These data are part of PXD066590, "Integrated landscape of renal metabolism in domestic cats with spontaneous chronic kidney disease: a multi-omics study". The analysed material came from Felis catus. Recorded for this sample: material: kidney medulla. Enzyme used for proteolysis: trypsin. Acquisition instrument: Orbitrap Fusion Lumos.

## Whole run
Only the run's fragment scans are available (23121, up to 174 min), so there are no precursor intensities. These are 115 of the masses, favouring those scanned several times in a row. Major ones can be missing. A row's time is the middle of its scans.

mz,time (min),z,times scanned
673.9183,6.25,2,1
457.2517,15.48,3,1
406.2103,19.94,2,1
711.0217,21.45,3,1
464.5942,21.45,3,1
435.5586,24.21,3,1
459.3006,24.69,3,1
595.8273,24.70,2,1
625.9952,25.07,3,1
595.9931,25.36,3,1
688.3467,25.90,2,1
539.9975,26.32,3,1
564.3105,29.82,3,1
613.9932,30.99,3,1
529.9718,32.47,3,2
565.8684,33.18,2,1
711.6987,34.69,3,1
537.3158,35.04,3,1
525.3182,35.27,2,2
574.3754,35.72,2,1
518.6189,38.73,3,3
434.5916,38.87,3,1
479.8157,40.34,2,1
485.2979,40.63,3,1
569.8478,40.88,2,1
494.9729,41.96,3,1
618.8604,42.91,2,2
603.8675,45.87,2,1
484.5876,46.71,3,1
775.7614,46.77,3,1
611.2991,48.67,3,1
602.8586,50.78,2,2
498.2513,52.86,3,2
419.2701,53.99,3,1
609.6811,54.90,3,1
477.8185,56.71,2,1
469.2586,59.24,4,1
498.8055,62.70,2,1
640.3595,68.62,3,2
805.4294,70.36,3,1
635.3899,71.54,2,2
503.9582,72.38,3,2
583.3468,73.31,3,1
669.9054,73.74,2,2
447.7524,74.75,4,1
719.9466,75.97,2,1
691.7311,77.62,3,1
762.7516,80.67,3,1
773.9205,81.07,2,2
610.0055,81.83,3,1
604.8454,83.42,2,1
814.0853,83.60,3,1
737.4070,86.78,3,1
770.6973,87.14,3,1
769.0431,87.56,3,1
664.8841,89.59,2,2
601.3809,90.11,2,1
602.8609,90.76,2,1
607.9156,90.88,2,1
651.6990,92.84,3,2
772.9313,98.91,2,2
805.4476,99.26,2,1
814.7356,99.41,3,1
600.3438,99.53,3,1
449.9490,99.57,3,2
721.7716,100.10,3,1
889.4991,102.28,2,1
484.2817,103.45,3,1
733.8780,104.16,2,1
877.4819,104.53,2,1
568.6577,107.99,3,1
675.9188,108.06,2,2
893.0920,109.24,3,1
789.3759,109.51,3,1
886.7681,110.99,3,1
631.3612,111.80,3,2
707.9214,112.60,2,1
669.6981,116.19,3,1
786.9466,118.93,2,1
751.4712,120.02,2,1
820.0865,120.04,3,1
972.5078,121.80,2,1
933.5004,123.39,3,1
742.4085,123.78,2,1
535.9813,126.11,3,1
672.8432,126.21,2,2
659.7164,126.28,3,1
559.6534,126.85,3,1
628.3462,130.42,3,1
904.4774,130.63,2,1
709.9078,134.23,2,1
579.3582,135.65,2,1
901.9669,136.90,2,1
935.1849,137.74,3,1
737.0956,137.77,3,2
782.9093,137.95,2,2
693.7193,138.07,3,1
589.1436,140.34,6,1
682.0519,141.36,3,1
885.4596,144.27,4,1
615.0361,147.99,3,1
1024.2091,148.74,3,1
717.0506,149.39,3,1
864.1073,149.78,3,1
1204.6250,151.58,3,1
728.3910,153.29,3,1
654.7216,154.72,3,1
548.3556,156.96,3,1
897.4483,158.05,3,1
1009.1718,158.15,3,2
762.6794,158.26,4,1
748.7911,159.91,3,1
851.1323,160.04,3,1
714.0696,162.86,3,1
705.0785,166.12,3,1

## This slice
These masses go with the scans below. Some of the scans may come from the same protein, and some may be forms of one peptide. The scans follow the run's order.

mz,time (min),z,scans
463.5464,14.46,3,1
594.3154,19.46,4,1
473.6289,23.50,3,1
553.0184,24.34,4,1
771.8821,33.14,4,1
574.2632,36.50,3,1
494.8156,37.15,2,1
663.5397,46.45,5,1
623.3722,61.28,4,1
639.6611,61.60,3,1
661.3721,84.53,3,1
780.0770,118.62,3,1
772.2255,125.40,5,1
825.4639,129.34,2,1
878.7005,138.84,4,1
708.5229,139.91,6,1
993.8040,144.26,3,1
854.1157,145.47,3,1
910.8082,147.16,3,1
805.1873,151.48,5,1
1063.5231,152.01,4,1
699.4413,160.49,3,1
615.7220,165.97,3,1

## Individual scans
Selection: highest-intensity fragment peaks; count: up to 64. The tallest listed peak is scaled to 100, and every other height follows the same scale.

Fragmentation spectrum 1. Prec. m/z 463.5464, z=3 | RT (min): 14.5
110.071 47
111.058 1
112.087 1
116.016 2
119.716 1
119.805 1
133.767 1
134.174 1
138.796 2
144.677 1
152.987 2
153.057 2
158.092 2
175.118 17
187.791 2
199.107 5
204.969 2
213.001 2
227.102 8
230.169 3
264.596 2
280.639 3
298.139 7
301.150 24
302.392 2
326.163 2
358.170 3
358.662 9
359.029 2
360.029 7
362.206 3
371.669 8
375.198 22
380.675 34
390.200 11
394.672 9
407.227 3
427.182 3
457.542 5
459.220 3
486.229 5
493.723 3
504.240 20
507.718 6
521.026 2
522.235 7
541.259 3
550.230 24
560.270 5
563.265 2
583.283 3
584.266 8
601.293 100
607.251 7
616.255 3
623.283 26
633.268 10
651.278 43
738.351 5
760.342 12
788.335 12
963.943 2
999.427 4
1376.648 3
Fragment ions: 175.118 is y1, 375.198 is y3, 504.240 is y4, 601.293 is y5, 301.150 is y5^2, 738.351 is y6, 999.427 is y8, 390.200 is b1, 550.230 is b2, 651.278 is b3, 788.335 is b4, 394.672 is b4^2, 507.718 is b6^2, 158.092 is y1-NH3, 358.170 is y3-NH3, 486.229 is y4-H2O, 583.283 is y5-H2O, 584.266 is y5-NH3, 633.268 is b3-H2O, 362.206 is a1, 522.235 is a2, 623.283 is a3, 760.342 is a4, 457.542 is parent-H2O^3, 199.107 is int(PE-CO), 227.102 is int(PE), 298.139 is int(PEA), 427.182 is int(PEAE), 110.071 is immonium H, 112.087 is immonium R-NH3, 230.169 is cleaved tag
Proposed peptide: (+229.16)-C(+57.02)C(+57.02)THPEAER (secure)
Source protein: Albumin (ALB, P49064)

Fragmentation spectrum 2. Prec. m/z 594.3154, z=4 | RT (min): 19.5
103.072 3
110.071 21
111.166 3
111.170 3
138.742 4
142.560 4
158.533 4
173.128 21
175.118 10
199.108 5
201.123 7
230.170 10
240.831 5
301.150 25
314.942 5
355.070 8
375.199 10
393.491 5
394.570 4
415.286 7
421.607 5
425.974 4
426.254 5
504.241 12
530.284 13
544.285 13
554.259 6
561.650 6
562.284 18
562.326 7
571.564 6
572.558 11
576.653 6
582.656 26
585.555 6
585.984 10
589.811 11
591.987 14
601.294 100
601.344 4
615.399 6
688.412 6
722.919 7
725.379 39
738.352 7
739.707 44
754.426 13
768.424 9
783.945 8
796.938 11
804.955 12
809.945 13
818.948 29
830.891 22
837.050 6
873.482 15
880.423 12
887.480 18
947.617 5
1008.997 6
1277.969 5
Compared with scan 1, this peptide measures about 985.62 Da heavier. The peaks in common include scan 1's y1, y3, y4, y5, y5^2 and y6. Moved by the same mass, divided by the ion's charge: scan 1's b4^2 to 887.480 (b12^2 here).
Fragment ions: 175.118 is y1, 375.199 is y3, 504.241 is y4, 601.294 is y5, 301.150 is y5^2, 738.352 is y6, 830.891 is y12^2, 554.259 is y12^3, 880.423 is y13^2, 725.379 is y15^3, 544.285 is y15^4, 572.558 is y16^4, 201.123 is b2, 615.399 is b4, 688.412 is b9^2, 768.424 is b10^2, 818.948 is b11^2, 887.480 is b12^2, 591.987 is b12^3, 809.945 is b11-H2O^2, 173.128 is a2, 589.811 is parent-H2O^4, 415.286 is int(GK(+229.16)), 110.071 is immonium H, 230.170 is cleaved tag
Proposed peptide: SLGK(+229.16)VGSK(+229.16)C(+57.02)C(+57.02)THPEAER (secure)
Source protein: Albumin (ALB, P49064)

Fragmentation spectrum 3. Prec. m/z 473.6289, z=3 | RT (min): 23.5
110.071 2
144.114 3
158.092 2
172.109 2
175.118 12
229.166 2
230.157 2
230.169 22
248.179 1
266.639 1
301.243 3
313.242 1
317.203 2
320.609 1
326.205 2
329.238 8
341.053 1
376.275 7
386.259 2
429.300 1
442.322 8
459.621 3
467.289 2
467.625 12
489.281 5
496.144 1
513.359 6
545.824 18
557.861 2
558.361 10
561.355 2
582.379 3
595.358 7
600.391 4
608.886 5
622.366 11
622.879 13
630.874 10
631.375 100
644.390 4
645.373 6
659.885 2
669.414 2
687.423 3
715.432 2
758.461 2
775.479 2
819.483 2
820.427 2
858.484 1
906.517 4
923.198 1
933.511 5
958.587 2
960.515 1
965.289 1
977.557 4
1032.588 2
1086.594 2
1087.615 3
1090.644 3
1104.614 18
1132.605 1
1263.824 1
Fragment ions: 175.118 is y1, 819.483 is y5, 906.517 is y6, 977.557 is y7, 489.281 is y7^2, 1090.644 is y8, 545.824 is y8^2, 329.238 is b1, 442.322 is b2, 513.359 is b3, 600.391 is b4, 687.423 is b5, 758.461 is b6, 558.361 is b7^2, 622.879 is b8^2, 158.092 is y1-NH3, 644.390 is y3-NH3, 715.432 is y4-NH3, 582.379 is b4-H2O, 669.414 is b5-H2O, 301.243 is a1, 467.625 is parent-H2O^3, 645.373 is int(SAK(+229.16)E), 230.169 is cleaved tag
Proposed peptide: (+229.16)-VLASSAK(+229.16)ER (secure)
Source protein: Albumin (ALB, P49064)

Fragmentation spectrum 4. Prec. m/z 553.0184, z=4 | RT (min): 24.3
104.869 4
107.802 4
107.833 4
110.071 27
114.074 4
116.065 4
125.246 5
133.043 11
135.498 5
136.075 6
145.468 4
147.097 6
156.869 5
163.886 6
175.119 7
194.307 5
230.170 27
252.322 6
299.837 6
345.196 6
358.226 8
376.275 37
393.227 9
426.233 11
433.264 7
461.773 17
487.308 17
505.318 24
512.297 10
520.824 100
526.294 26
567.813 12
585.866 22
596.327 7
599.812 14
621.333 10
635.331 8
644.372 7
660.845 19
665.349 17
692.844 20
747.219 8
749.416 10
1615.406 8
Fragment ions: 376.275 is y1, 505.318 is y2, 665.349 is y3, 345.196 is b1, 433.264 is b3^2, 461.773 is b4^2, 526.294 is b5^2, 599.812 is b6^2, 635.331 is b7^2, 692.844 is b8^2, 487.308 is y2-H2O, 133.043 is immonium C(cam), 136.075 is immonium Y, 230.170 is cleaved tag
Proposed peptide: (+229.16)-DK(+229.16)YGEM(+15.99)ADC(+57.02)C(+57.02)EK(+229.16) (secure)
Source protein: Albumin (ALB, P49064)

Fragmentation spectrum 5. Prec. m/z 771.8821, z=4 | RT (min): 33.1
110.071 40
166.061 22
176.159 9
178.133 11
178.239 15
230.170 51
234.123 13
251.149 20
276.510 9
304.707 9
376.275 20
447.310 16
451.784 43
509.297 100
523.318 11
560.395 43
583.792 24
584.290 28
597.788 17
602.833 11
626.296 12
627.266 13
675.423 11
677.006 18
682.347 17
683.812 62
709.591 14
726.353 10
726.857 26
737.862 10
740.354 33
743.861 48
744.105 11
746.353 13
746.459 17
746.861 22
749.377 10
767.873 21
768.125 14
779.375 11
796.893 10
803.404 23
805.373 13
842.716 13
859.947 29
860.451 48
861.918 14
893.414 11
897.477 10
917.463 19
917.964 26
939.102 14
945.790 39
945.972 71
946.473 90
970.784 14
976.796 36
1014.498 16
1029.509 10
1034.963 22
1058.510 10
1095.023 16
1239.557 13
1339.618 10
Fragment ions: 376.275 is y1, 447.310 is y2, 560.395 is y3, 675.423 is y4, 746.459 is y5, 451.784 is y6^2, 509.297 is y7^2, 682.347 is y10^2, 746.861 is y11^2, 803.404 is y12^2, 859.947 is y13^2, 917.463 is y14^2, 945.972 is y15^2, 1014.498 is y16^2, 251.149 is b2, 304.707 is b3^2, 897.477 is b5, 597.788 is b7^2, 626.296 is b8^2, 683.812 is b9^2, 740.354 is b10^2, 796.893 is b11^2, 737.862 is y11-H2O^2, 110.071 is immonium H, 230.170 is cleaved tag, 860.451 is y13^2 isotope, 917.964 is y14^2 isotope, 946.473 is y15^2 isotope
Proposed peptide: IHK(+229.16)EC(+57.02)C(+57.02)HGDLLEC(+57.02)ADDRADLAK(+229.16) (secure)
Source protein: Albumin (ALB, P49064)

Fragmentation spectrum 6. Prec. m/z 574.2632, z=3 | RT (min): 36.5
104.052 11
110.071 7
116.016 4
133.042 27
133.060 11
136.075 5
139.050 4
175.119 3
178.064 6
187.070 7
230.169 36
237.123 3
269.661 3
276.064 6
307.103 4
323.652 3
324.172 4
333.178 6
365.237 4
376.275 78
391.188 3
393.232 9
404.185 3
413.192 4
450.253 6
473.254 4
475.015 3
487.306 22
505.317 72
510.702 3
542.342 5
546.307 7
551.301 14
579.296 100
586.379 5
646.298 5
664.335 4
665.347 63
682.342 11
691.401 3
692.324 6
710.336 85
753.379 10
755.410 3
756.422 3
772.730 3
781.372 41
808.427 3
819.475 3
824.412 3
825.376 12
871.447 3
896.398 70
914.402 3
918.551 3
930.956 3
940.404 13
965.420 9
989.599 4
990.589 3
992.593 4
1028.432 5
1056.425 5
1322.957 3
Compared with scan 4, this peptide measures about 488.28 Da lighter. Recurring here: scan 4's y1, y2 and y3.
Fragment ions: 376.275 is y1, 505.317 is y2, 665.347 is y3, 333.178 is y3^2, 825.376 is y4, 413.192 is y4^2, 940.404 is y5, 393.232 is b1, 450.253 is b2, 579.296 is b3, 710.336 is b4, 781.372 is b5, 896.398 is b6, 1056.425 is b7, 487.306 is y2-H2O, 324.172 is y3-H2O^2, 404.185 is y4-H2O^2, 692.324 is b4-H2O, 365.237 is a1, 551.301 is a3, 682.342 is a4, 753.379 is a5, 1028.432 is a7, 187.070 is int(GE), 276.064 is int(DC(+57.02)), 104.052 is immonium M, 133.042 is immonium C(cam), 136.075 is immonium Y, 230.169 is cleaved tag
Proposed peptide: (+229.16)-YGEMADC(+57.02)C(+57.02)EK(+229.16) (secure)
Source protein: Albumin (ALB, P49064)

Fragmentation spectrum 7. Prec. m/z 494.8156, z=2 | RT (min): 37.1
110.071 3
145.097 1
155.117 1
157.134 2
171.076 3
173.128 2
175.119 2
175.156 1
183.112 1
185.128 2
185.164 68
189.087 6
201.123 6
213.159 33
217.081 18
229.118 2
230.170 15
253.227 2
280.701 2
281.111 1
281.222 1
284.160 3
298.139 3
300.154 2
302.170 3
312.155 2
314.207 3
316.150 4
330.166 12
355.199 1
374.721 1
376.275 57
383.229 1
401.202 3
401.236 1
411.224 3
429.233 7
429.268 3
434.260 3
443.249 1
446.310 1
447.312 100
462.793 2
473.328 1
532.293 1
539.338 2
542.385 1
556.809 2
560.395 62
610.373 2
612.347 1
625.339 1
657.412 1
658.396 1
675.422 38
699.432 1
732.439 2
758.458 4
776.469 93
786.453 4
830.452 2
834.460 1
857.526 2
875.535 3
Fragment ions: 376.275 is y1, 447.312 is y2, 560.395 is y3, 675.422 is y4, 776.469 is y5, 875.535 is y6, 213.159 is b2, 314.207 is b3, 429.233 is b4, 542.385 is y3-H2O, 657.412 is y4-H2O, 658.396 is y4-NH3, 758.458 is y5-H2O, 857.526 is y6-H2O, 429.268 is y6-H2O^2, 411.224 is b4-H2O, 185.164 is a2, 401.236 is a4, 157.134 is int(LA-CO), 173.128 is int(VT-CO), 183.112 is int(VT-H2O), 185.128 is int(LA), 189.087 is int(TD-CO), 201.123 is int(VT), 217.081 is int(TD), 229.118 is int(DL), 298.139 is int(VTD-H2O), 300.154 is int(DLA), 312.155 is int(TDL-H2O), 316.150 is int(VTD), 330.166 is int(TDL), 401.202 is int(TDLA), 230.170 is cleaved tag
Proposed peptide: LVTDLAK(+229.16) (secure)
Source protein: Albumin (ALB, P49064)

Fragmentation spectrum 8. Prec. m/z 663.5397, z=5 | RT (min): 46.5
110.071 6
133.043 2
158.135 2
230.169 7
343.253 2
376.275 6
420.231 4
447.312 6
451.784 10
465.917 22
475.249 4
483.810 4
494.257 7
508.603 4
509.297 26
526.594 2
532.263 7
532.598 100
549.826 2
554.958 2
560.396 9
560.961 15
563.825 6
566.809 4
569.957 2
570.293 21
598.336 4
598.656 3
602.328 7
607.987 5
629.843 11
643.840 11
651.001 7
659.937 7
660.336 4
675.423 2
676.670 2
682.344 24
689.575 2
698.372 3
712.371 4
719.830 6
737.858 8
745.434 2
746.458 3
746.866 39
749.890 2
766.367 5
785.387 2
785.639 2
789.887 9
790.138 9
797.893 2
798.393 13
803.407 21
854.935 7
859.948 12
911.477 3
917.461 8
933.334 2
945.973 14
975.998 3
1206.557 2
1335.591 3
Relative to scan 5, this peptide measures about 229.16 Da heavier. Shared peaks include that scan's y6^2, y7^2, y10^2, y11^2, y12^2, y13^2, y14^2 and y15^2. Moved by the same mass, divided by the ion's charge: scan 5's b7^2 to 712.371, b9^2 to 798.393, b10^2 to 854.935, b11^2 to 911.477.
Fragment ions: 376.275 is y1, 447.312 is y2, 560.396 is y3, 675.423 is y4, 746.458 is y5, 451.784 is y6^2, 509.297 is y7^2, 566.809 is y8^2, 602.328 is y9^2, 682.344 is y10^2, 746.866 is y11^2, 803.407 is y12^2, 859.948 is y13^2, 917.461 is y14^2, 945.973 is y15^2, 676.670 is y16^3, 343.253 is b1, 483.810 is b4^2, 563.825 is b5^2, 643.840 is b6^2, 712.371 is b7^2, 475.249 is b7^3, 494.257 is b8^3, 798.393 is b9^2, 532.598 is b9^3, 854.935 is b10^2, 570.293 is b10^3, 911.477 is b11^2, 607.987 is b11^3, 975.998 is b12^2, 651.001 is b12^3, 766.367 is b15^3, 1206.557 is b16^2, 737.858 is y11-H2O^2, 789.887 is b9-NH3^2, 659.937 is parent-H2O^5, 110.071 is immonium H, 133.043 is immonium C(cam), 230.169 is cleaved tag
Proposed peptide: (+229.16)-IHK(+229.16)EC(+57.02)C(+57.02)HGDLLEC(+57.02)ADDRADLAK(+229.16) (secure)
Source protein: Albumin (ALB, P49064)

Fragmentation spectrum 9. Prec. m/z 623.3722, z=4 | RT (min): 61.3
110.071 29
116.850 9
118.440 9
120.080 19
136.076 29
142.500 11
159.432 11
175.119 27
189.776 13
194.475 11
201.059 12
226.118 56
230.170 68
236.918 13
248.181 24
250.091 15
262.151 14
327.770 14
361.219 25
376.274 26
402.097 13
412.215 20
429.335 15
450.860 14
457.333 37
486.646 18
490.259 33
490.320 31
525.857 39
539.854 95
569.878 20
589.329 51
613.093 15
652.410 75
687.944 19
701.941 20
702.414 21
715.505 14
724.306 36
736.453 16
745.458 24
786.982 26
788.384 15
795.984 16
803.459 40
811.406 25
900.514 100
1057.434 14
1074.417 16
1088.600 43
Fragment ions: 175.119 is y1, 262.151 is y2, 361.219 is y3, 490.259 is y4, 589.329 is y5, 702.414 is y6, 803.459 is y7, 900.514 is y8, 1088.600 is y10, 490.320 is b4^2, 539.854 is b5^2, 652.410 is b7^2, 701.941 is b8^2, 745.458 is b9^2, 795.984 is b10^2, 736.453 is b9-H2O^2, 786.982 is b10-H2O^2, 226.118 is int(PQ), 412.215 is int(PQVS), 429.335 is int(K(+229.16)V-CO), 457.333 is int(K(+229.16)V), 136.076 is immonium Y, 230.170 is cleaved tag
Proposed peptide: YTK(+229.16)K(+229.16)VPQVSTPTLVEVSR (secure)
Source protein: Albumin (ALB, P49064)

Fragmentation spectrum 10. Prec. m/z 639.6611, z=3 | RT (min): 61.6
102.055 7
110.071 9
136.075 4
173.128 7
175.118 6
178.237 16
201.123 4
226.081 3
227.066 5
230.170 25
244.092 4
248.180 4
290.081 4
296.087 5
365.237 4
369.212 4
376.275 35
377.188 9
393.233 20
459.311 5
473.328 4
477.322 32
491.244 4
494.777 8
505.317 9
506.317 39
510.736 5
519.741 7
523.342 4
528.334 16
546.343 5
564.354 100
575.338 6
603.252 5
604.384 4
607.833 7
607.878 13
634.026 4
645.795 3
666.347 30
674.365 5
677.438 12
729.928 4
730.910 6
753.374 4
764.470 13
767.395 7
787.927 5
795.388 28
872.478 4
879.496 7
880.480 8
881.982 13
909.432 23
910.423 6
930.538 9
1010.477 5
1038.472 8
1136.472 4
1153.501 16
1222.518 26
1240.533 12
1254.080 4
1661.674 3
Fragment ions: 376.275 is y1, 477.322 is y2, 564.354 is y3, 677.438 is y4, 764.470 is y5, 879.496 is y6, 393.233 is b1, 506.317 is b2, 666.347 is b3, 795.388 is b4, 909.432 is b5, 1038.472 is b6, 1153.501 is b7, 1240.533 is b8, 459.311 is y2-H2O, 546.343 is y3-H2O, 1136.472 is b7-NH3, 1222.518 is b8-H2O, 365.237 is a1, 767.395 is a4, 1010.477 is a6, 173.128 is int(SI-CO), 201.123 is int(SI), 226.081 is int(EN-H2O), 244.092 is int(EN), 290.081 is int(C(+57.02)E), 102.055 is immonium E, 136.075 is immonium Y, 230.170 is cleaved tag
Proposed peptide: (+229.16)-YIC(+57.02)ENQ(+0.98)DSISTK(+229.16) (uncertain) / (+229.16)-YIC(+57.02)EN(+0.98)QDSISTK(+229.16) (uncertain)
Source protein: Albumin (ALB, P49064)

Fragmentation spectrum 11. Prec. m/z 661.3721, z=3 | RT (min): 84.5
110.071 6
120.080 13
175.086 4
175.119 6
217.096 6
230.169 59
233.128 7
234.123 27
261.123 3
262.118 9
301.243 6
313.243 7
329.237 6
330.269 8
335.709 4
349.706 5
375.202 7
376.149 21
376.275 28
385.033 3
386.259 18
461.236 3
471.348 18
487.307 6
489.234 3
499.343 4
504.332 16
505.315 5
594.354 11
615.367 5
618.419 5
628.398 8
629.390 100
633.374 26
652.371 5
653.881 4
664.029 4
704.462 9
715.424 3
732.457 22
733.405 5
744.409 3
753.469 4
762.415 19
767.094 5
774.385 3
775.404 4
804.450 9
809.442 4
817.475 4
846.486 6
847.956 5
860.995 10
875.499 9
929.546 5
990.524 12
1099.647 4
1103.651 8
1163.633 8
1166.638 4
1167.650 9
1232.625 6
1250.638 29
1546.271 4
Fragment ions: 376.275 is y1, 504.332 is y2, 633.374 is y3, 762.415 is y4, 875.499 is y5, 990.524 is y6, 1250.638 is y8, 804.450 is y9^2, 860.995 is y10^2, 262.118 is b2, 375.202 is b3, 732.457 is b4, 487.307 is y2-NH3, 615.367 is y3-H2O, 744.409 is y4-H2O, 1232.625 is y8-H2O, 715.424 is b4-NH3, 234.123 is a2, 704.462 is a4, 376.149 is int(PYD), 489.234 is int(PYDL), 618.419 is int(FLK(+229.16)), 733.405 is int(K(+229.16)PYD), 120.080 is immonium F, 230.169 is cleaved tag
Proposed peptide: NFLK(+229.16)PYDLEEQK(+229.16) (secure)
Source protein: Sodium/potassium-transporting ATPase subunit beta-3 (FGF2, A0ABI7XL41)

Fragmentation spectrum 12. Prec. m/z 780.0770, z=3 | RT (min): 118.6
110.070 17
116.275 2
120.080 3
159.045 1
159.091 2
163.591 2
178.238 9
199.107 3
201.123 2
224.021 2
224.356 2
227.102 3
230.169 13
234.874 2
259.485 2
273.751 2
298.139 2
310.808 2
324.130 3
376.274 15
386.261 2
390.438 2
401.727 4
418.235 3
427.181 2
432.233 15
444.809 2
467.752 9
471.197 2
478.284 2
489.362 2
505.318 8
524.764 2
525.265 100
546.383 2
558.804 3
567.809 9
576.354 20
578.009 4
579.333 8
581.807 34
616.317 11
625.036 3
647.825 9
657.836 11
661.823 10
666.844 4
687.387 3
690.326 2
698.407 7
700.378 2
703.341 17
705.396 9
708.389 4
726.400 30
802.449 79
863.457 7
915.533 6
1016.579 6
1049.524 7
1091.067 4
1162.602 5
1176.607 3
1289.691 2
Fragment ions: 376.274 is y1, 505.318 is y2, 576.354 is y3, 705.396 is y4, 802.449 is y5, 401.727 is y5^2, 915.533 is y6, 1016.579 is y7, 1176.607 is y8, 1289.691 is y9, 478.284 is b2, 579.333 is b3, 726.400 is b4, 863.457 is b5, 432.233 is b5^2, 467.752 is b6^2, 1049.524 is b7, 525.265 is b7^2, 1162.602 is b8, 581.807 is b8^2, 661.823 is b9^2, 687.387 is y4-H2O, 708.389 is b4-H2O, 703.341 is b10-H2O^2, 698.407 is a4, 199.107 is int(PE-CO), 227.102 is int(PE), 298.139 is int(PEA), 324.130 is int(HAD), 427.181 is int(PEAE), 471.197 is int(FHAD), 110.070 is immonium H, 120.080 is immonium F, 230.169 is cleaved tag
Proposed peptide: (+229.16)-TFTFHADLC(+57.02)TLPEAEK(+229.16) (secure)
Source protein: Albumin (ALB, P49064)

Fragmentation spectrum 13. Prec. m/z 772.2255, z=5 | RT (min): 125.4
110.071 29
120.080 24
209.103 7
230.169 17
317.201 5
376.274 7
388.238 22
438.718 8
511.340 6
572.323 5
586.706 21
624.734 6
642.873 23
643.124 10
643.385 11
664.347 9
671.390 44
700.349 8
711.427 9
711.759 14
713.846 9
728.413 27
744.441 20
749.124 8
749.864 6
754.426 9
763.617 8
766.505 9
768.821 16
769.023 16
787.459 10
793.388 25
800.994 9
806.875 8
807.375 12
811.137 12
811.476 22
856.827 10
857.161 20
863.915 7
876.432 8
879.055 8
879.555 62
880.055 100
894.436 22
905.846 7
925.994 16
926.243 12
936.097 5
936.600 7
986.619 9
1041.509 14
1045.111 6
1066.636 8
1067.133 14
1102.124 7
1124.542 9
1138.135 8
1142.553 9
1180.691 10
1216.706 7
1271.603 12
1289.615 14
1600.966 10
Fragment ions: 376.274 is y1, 766.505 is y7^2, 511.340 is y7^3, 879.555 is y9^2, 586.706 is y9^3, 936.097 is y10^2, 986.619 is y11^2, 1066.636 is y12^2, 711.427 is y12^3, 749.124 is y13^3, 1180.691 is y14^2, 787.459 is y14^3, 811.137 is y15^3, 856.827 is y16^3, 905.846 is y17^3, 664.347 is b4, 793.388 is b5, 894.436 is b6, 1041.509 is b7, 1142.553 is b8, 1289.615 is b9, 713.846 is b10^2, 806.875 is b12^2, 876.432 is b6-H2O, 1124.542 is b8-H2O, 1271.603 is b9-H2O, 768.821 is parent-NH3^5, 209.103 is int(HA), 110.071 is immonium H, 120.080 is immonium F, 230.169 is cleaved tag, 711.759 is y12^3 isotope, 769.023 is parent-NH3^5 isotope, 807.375 is b12^2 isotope, 811.476 is y15^3 isotope, 857.161 is y16^3 isotope, 880.055 is y9^2 isotope, 936.600 is y10^2 isotope, 1067.133 is y12^2 isotope
Proposed peptide: (+229.16)-EFSAETFTFHADLC(+57.02)TLPEAEK(+229.16)QIK(+229.16)K(+229.16) (secure)
Source protein: Albumin (ALB, P49064)

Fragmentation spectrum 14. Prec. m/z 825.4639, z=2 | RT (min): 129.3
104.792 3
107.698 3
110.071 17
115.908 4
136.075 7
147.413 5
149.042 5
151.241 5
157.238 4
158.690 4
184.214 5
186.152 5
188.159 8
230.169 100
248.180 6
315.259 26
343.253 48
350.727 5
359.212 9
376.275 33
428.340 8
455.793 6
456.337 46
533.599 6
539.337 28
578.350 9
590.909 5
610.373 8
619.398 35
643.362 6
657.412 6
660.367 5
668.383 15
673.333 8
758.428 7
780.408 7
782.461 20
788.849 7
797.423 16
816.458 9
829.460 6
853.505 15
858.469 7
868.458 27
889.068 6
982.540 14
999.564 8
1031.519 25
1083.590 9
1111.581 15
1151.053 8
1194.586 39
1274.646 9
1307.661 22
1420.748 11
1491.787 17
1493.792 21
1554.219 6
Fragment ions: 376.275 is y1, 539.337 is y2, 668.383 is y3, 797.423 is y4, 868.458 is y5, 1031.519 is y6, 1194.586 is y7, 1307.661 is y8, 343.253 is b1, 456.337 is b2, 619.398 is b3, 782.461 is b4, 853.505 is b5, 982.540 is b6, 1111.581 is b7, 1274.646 is b8, 315.259 is a1, 428.340 is a2, 1083.590 is a7, 816.458 is parent-H2O^2, 136.075 is immonium Y, 230.169 is cleaved tag
Proposed peptide: (+229.16)-LLYYAEEYK(+229.16) (secure)
Source protein: Albumin (ALB, P49064)

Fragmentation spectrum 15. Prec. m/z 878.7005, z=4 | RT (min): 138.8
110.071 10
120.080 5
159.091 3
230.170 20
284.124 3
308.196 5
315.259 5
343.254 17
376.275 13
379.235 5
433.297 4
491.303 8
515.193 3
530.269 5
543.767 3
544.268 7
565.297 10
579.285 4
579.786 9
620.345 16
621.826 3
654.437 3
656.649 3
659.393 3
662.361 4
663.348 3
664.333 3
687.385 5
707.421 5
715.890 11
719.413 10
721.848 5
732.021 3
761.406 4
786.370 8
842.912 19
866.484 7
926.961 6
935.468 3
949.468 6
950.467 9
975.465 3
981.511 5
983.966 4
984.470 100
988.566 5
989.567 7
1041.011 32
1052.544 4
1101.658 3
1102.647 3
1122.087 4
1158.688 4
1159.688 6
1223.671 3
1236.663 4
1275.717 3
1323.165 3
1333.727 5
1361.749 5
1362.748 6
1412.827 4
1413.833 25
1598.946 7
Fragment ions: no assignments
Proposed peptide: unknown

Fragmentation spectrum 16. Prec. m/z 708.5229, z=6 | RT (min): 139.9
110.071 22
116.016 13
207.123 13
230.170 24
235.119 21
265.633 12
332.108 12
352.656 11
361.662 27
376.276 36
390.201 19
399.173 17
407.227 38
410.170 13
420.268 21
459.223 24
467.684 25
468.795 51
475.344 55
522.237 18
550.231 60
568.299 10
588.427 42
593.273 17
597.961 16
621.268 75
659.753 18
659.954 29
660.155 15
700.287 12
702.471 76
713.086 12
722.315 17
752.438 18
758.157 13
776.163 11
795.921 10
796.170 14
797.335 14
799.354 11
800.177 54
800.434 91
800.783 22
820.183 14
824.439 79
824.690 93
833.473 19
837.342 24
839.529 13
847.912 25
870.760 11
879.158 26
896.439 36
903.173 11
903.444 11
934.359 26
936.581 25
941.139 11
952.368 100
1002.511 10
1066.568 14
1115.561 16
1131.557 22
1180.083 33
Fragment ions: 376.276 is y1, 475.344 is y2, 588.427 is y3, 702.471 is y4, 839.529 is y5, 420.268 is y5^2, 936.581 is y6, 468.795 is y6^2, 752.438 is y11^2, 713.086 is y14^3, 833.473 is y17^3, 879.158 is y18^3, 1066.568 is y23^3, 390.201 is b1, 550.231 is b2, 621.268 is b3, 722.315 is b4, 837.342 is b5, 952.368 is b6, 934.359 is b6-H2O, 522.237 is a2, 593.273 is a3, 207.123 is int(PH-CO), 235.119 is int(PH), 332.108 is int(TDD), 568.299 is int(PLVEE), 700.287 is int(PAC(+57.02)YAH), 110.071 is immonium H, 230.170 is cleaved tag
Proposed peptide: (+229.16)-C(+57.02)C(+57.02)ATDDPPAC(+57.02)YAHVFDEFK(+229.16)PLVEEPHNLVK(+229.16) (secure)
Source protein: Albumin (ALB, P49064)

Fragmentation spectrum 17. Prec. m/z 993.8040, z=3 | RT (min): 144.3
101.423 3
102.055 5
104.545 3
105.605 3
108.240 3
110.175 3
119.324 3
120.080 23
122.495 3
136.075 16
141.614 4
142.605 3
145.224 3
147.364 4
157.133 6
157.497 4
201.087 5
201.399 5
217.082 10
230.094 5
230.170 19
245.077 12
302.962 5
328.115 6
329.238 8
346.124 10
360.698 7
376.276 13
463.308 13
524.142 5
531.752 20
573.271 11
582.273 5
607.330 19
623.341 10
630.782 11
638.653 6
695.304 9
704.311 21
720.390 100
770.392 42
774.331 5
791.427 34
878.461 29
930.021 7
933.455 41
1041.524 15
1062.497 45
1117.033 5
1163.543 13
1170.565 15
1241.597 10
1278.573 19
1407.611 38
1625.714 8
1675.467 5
Fragment ions: 376.276 is y1, 463.308 is y2, 623.341 is y3, 720.390 is y4, 360.698 is y4^2, 791.427 is y5, 878.461 is y6, 1041.524 is y7, 1170.565 is y8, 1241.597 is y9, 329.238 is b1, 607.330 is b3, 770.392 is b4, 933.455 is b5, 1062.497 is b6, 1163.543 is b7, 1278.573 is b8, 1407.611 is b9, 1625.714 is b11, 201.087 is int(AE), 217.082 is int(TD), 245.077 is int(DE), 328.115 is int(ETD-H2O), 346.124 is int(ETD), 102.055 is immonium E, 120.080 is immonium F, 136.075 is immonium Y, 230.170 is cleaved tag
Proposed peptide: (+229.16)-VYDYYETDEFAIAEYSAPC(+57.02)SK(+229.16) (secure)
Source protein: Alpha-2-macroglobulin (A2M, A0ABI7YCN6)

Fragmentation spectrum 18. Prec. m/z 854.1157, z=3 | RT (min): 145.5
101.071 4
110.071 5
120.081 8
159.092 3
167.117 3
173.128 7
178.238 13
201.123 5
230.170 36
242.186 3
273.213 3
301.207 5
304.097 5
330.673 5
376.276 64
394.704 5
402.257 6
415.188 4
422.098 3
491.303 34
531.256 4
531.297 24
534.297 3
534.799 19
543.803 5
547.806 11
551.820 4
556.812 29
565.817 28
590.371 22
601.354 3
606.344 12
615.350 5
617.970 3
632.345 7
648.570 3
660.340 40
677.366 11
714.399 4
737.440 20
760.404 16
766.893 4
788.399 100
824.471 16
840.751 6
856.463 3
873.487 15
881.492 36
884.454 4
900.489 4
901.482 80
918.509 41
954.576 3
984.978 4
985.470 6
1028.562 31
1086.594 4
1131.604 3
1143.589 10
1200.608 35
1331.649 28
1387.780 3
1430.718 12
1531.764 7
Fragment ions: 376.276 is y1, 491.303 is y2, 590.371 is y3, 737.440 is y4, 824.471 is y5, 881.492 is y6, 1028.562 is y7, 1143.589 is y8, 1200.608 is y9, 1331.649 is y10, 1430.718 is y11, 1531.764 is y12, 565.817 is b8^2, 615.350 is b9^2, 766.893 is b12^2, 556.812 is b8-H2O^2, 606.344 is b9-H2O^2, 173.128 is int(TV-CO), 201.123 is int(TV), 304.097 is int(MGD), 101.071 is immonium Q, 120.081 is immonium F, 230.170 is cleaved tag
Proposed peptide: ATEEQLK(+229.16)TVMGDFGSFVDK(+229.16) (secure)
Source protein: Albumin (ALB, P49064)

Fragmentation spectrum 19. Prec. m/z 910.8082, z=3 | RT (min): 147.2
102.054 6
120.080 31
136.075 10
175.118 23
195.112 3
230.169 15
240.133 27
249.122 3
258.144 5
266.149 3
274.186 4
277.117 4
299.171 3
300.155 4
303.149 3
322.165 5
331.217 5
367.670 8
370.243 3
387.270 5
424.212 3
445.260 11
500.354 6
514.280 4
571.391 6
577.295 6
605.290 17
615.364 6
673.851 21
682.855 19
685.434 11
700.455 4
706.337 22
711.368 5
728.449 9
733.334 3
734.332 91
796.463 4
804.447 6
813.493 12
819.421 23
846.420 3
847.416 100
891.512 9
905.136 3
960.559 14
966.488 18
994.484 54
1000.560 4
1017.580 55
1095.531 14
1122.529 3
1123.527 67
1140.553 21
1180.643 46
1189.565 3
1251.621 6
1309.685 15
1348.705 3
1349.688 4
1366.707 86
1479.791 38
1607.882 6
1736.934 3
Fragment ions: 175.118 is y1, 274.186 is y2, 387.270 is y3, 500.354 is y4, 571.391 is y5, 685.434 is y6, 813.493 is y7, 960.559 is y8, 1017.580 is y9, 1180.643 is y10, 1309.685 is y11, 1366.707 is y12, 1479.791 is y13, 1251.621 is b8, 682.855 is b9^2, 711.368 is b10^2, 370.243 is y3-NH3, 796.463 is y7-NH3, 1000.560 is y9-NH3, 1348.705 is y12-H2O, 1349.688 is y12-NH3, 673.851 is b9-H2O^2, 905.136 is parent-NH3^3, 249.122 is int(FE-CO), 277.117 is int(FE), 299.171 is int(NAL), 300.155 is int(LGE), 102.054 is immonium E, 120.080 is immonium F, 136.075 is immonium Y, 230.169 is cleaved tag
Proposed peptide: TNC(+57.02)ELFEK(+229.16)LGEYGFQNALLVR (secure)
Source protein: Albumin (ALB, P49064)

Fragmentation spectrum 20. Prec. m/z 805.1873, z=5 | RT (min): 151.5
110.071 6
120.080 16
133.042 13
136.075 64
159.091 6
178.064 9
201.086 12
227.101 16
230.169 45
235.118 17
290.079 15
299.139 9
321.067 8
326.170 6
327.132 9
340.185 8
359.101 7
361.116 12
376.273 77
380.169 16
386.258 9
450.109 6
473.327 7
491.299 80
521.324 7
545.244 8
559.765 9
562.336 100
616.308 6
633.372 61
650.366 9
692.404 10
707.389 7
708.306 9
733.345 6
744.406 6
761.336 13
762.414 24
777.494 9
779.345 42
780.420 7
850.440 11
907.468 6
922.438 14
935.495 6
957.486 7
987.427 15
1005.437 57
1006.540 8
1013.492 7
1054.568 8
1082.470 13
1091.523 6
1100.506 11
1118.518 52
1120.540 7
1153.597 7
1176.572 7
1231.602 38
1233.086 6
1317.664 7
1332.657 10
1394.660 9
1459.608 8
Fragment ions: 376.273 is y1, 491.299 is y2, 562.336 is y3, 633.372 is y4, 762.414 is y5, 922.438 is y6, 1082.470 is y7, 1459.608 is y10, 1233.086 is y17^2, 235.118 is b2, 545.244 is b4, 708.306 is b5, 779.345 is b6, 1005.437 is b8, 1118.518 is b9, 559.765 is b9^2, 1231.602 is b10, 616.308 is b10^2, 1394.660 is b11, 744.406 is y5-H2O, 380.169 is b3-H2O, 761.336 is b6-H2O, 987.427 is b8-H2O, 1100.506 is b9-H2O, 201.086 is int(AE), 227.101 is int(PE), 290.079 is int(EC(+57.02)), 299.139 is int(YY-CO), 321.067 is int(C(+57.02)C(+57.02)), 327.132 is int(YY), 340.185 is int(PEL), 361.116 is int(C(+57.02)EA), 450.109 is int(EC(+57.02)C(+57.02)), 521.324 is int(YK(+229.16)), 650.366 is int(EYK(+229.16)), 707.389 is int(EYK(+229.16)G), 110.071 is immonium H, 120.080 is immonium F, 133.042 is immonium C(cam), 136.075 is immonium Y, 230.169 is cleaved tag
Proposed peptide: HPYFYAPELLYYAEEYK(+229.16)GVFTEC(+57.02)C(+57.02)EAADK(+229.16) (secure)
Source protein: Albumin (ALB, P49064)

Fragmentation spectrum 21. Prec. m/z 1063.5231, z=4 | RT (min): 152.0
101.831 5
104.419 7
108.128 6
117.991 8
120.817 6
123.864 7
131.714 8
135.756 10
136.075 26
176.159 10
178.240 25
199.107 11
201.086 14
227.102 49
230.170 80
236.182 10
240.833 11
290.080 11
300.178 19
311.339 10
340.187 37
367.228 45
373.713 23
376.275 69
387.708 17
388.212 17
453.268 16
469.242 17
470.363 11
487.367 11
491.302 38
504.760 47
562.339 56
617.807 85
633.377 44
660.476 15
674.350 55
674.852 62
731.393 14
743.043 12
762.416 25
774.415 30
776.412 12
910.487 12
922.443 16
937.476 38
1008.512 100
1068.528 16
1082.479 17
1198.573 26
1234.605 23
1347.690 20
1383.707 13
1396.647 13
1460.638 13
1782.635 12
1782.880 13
Against scan 20, the neutral mass is about 229.16 Da heavier. Shared peaks include scan 20's y1, y2, y3, y4, y5, y6 and y7. Shifted by that mass: scan 20's b4 to 774.415, b5 to 937.476, b6 to 1008.512, b8 to 1234.605, b9 to 1347.690.
Fragment ions: 376.275 is y1, 491.302 is y2, 562.339 is y3, 633.377 is y4, 762.416 is y5, 922.443 is y6, 1082.479 is y7, 1068.528 is y14^2, 367.228 is b1, 774.415 is b4, 387.708 is b4^2, 937.476 is b5, 469.242 is b5^2, 1008.512 is b6, 504.760 is b6^2, 1234.605 is b8, 617.807 is b8^2, 1347.690 is b9, 674.350 is b9^2, 199.107 is int(PE-CO), 201.086 is int(AE), 227.102 is int(PE), 290.080 is int(EC(+57.02)), 340.187 is int(PEL), 453.268 is int(PELL), 136.075 is immonium Y, 230.170 is cleaved tag, 388.212 is b4^2 isotope, 674.852 is b9^2 isotope
Proposed peptide: (+229.16)-HPYFYAPELLYYAEEYK(+229.16)GVFTEC(+57.02)C(+57.02)EAADK(+229.16) (secure)
Source protein: Albumin (ALB, P49064)

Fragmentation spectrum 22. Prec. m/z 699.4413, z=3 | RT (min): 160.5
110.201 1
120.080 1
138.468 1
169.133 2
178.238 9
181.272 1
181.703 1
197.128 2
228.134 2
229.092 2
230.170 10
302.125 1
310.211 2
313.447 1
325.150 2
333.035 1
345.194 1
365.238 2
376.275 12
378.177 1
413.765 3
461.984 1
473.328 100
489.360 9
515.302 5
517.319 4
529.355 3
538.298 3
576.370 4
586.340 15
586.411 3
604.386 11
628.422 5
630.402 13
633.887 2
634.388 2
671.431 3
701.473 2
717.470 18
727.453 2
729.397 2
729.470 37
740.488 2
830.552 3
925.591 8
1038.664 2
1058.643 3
Fragment ions: 376.275 is y1, 489.360 is y2, 604.386 is y3, 717.470 is y4, 830.552 is y5, 1058.643 is y7, 517.319 is b3, 630.402 is b4, 729.470 is b5, 925.591 is b7, 701.473 is a5, 310.211 is int(LVP), 538.298 is int(PVLNN), 230.170 is cleaved tag
Proposed peptide: (+229.16)-VTSLVPVLNNIIDLK(+229.16) (secure)
Source protein: BPI fold-containing family A member 1 (BPIFA1, A0ABI8ACH5)

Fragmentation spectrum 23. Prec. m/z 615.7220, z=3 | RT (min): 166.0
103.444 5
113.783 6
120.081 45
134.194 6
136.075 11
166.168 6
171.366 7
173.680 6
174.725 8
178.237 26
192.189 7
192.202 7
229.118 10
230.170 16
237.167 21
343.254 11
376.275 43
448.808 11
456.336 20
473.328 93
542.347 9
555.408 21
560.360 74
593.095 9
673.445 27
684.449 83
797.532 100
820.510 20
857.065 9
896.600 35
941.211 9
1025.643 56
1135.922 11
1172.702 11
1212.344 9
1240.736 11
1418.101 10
Fragment ions: 376.275 is y1, 473.328 is y2, 237.167 is y2^2, 560.360 is y3, 673.445 is y4, 820.510 is y5, 343.254 is b1, 456.336 is b2, 555.408 is b3, 684.449 is b4, 797.532 is b5, 896.600 is b6, 1025.643 is b7, 1172.702 is b8, 542.347 is y3-H2O, 229.118 is int(VE), 120.081 is immonium F, 230.170 is cleaved tag
Proposed peptide: (+229.16)-IIVELVEFISPK(+229.16) (secure)
Source protein: Peptide-N(4)-(N-acetyl-beta-glucosaminyl)asparagine amidase (NGLY1, A0ABI7X126)

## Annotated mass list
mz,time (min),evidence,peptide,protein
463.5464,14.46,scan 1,(+229.16)-C(+57.02)C(+57.02)THPEAER,ALB
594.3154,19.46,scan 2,SLGK(+229.16)VGSK(+229.16)C(+57.02)C(+57.02)THPEAER,ALB
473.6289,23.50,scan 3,(+229.16)-VLASSAK(+229.16)ER,ALB
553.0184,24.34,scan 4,(+229.16)-DK(+229.16)YGEM(+15.99)ADC(+57.02)C(+57.02)EK(+229.16),ALB
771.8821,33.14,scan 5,IHK(+229.16)EC(+57.02)C(+57.02)HGDLLEC(+57.02)ADDRADLAK(+229.16),ALB
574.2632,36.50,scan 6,(+229.16)-YGEMADC(+57.02)C(+57.02)EK(+229.16),ALB
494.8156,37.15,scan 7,LVTDLAK(+229.16),ALB
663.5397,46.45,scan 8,(+229.16)-IHK(+229.16)EC(+57.02)C(+57.02)HGDLLEC(+57.02)ADDRADLAK(+229.16),ALB
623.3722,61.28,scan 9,YTK(+229.16)K(+229.16)VPQVSTPTLVEVSR,ALB
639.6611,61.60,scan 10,(+229.16)-YIC(+57.02)ENQ(+0.98)DSISTK(+229.16) (site uncertain),ALB
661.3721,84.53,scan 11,NFLK(+229.16)PYDLEEQK(+229.16),FGF2
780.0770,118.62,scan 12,(+229.16)-TFTFHADLC(+57.02)TLPEAEK(+229.16),ALB
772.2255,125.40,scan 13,(+229.16)-EFSAETFTFHADLC(+57.02)TLPEAEK(+229.16)QIK(+229.16)K(+229.16),ALB
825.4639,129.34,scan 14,(+229.16)-LLYYAEEYK(+229.16),ALB
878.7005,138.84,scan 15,unlabelled,-
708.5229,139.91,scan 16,(+229.16)-C(+57.02)C(+57.02)ATDDPPAC(+57.02)YAHVFDEFK(+229.16)PLVEEPHNLVK(+229.16),ALB
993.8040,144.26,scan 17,(+229.16)-VYDYYETDEFAIAEYSAPC(+57.02)SK(+229.16),A2M
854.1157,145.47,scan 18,ATEEQLK(+229.16)TVMGDFGSFVDK(+229.16),ALB
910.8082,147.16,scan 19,TNC(+57.02)ELFEK(+229.16)LGEYGFQNALLVR,ALB
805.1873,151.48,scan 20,HPYFYAPELLYYAEEYK(+229.16)GVFTEC(+57.02)C(+57.02)EAADK(+229.16),ALB
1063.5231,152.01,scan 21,(+229.16)-HPYFYAPELLYYAEEYK(+229.16)GVFTEC(+57.02)C(+57.02)EAADK(+229.16),ALB
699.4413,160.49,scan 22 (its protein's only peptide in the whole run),(+229.16)-VTSLVPVLNNIIDLK(+229.16),BPIFA1 (rests on one peptide)
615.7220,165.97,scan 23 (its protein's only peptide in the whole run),(+229.16)-IIVELVEFISPK(+229.16),NGLY1 (rests on one peptide)

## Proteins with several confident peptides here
- Scans 1, 2, 3, 4, 5, 6, 7, 8, 9, 10, 12, 13, 14, 16, 18, 19, 20 and 21: 16 peptides of Albumin (ALB, P49064). These scans cover residues 106-117, 170-198, 213-221, 258-298, 384-469, 525-549 and 563-581 of its 608 residues.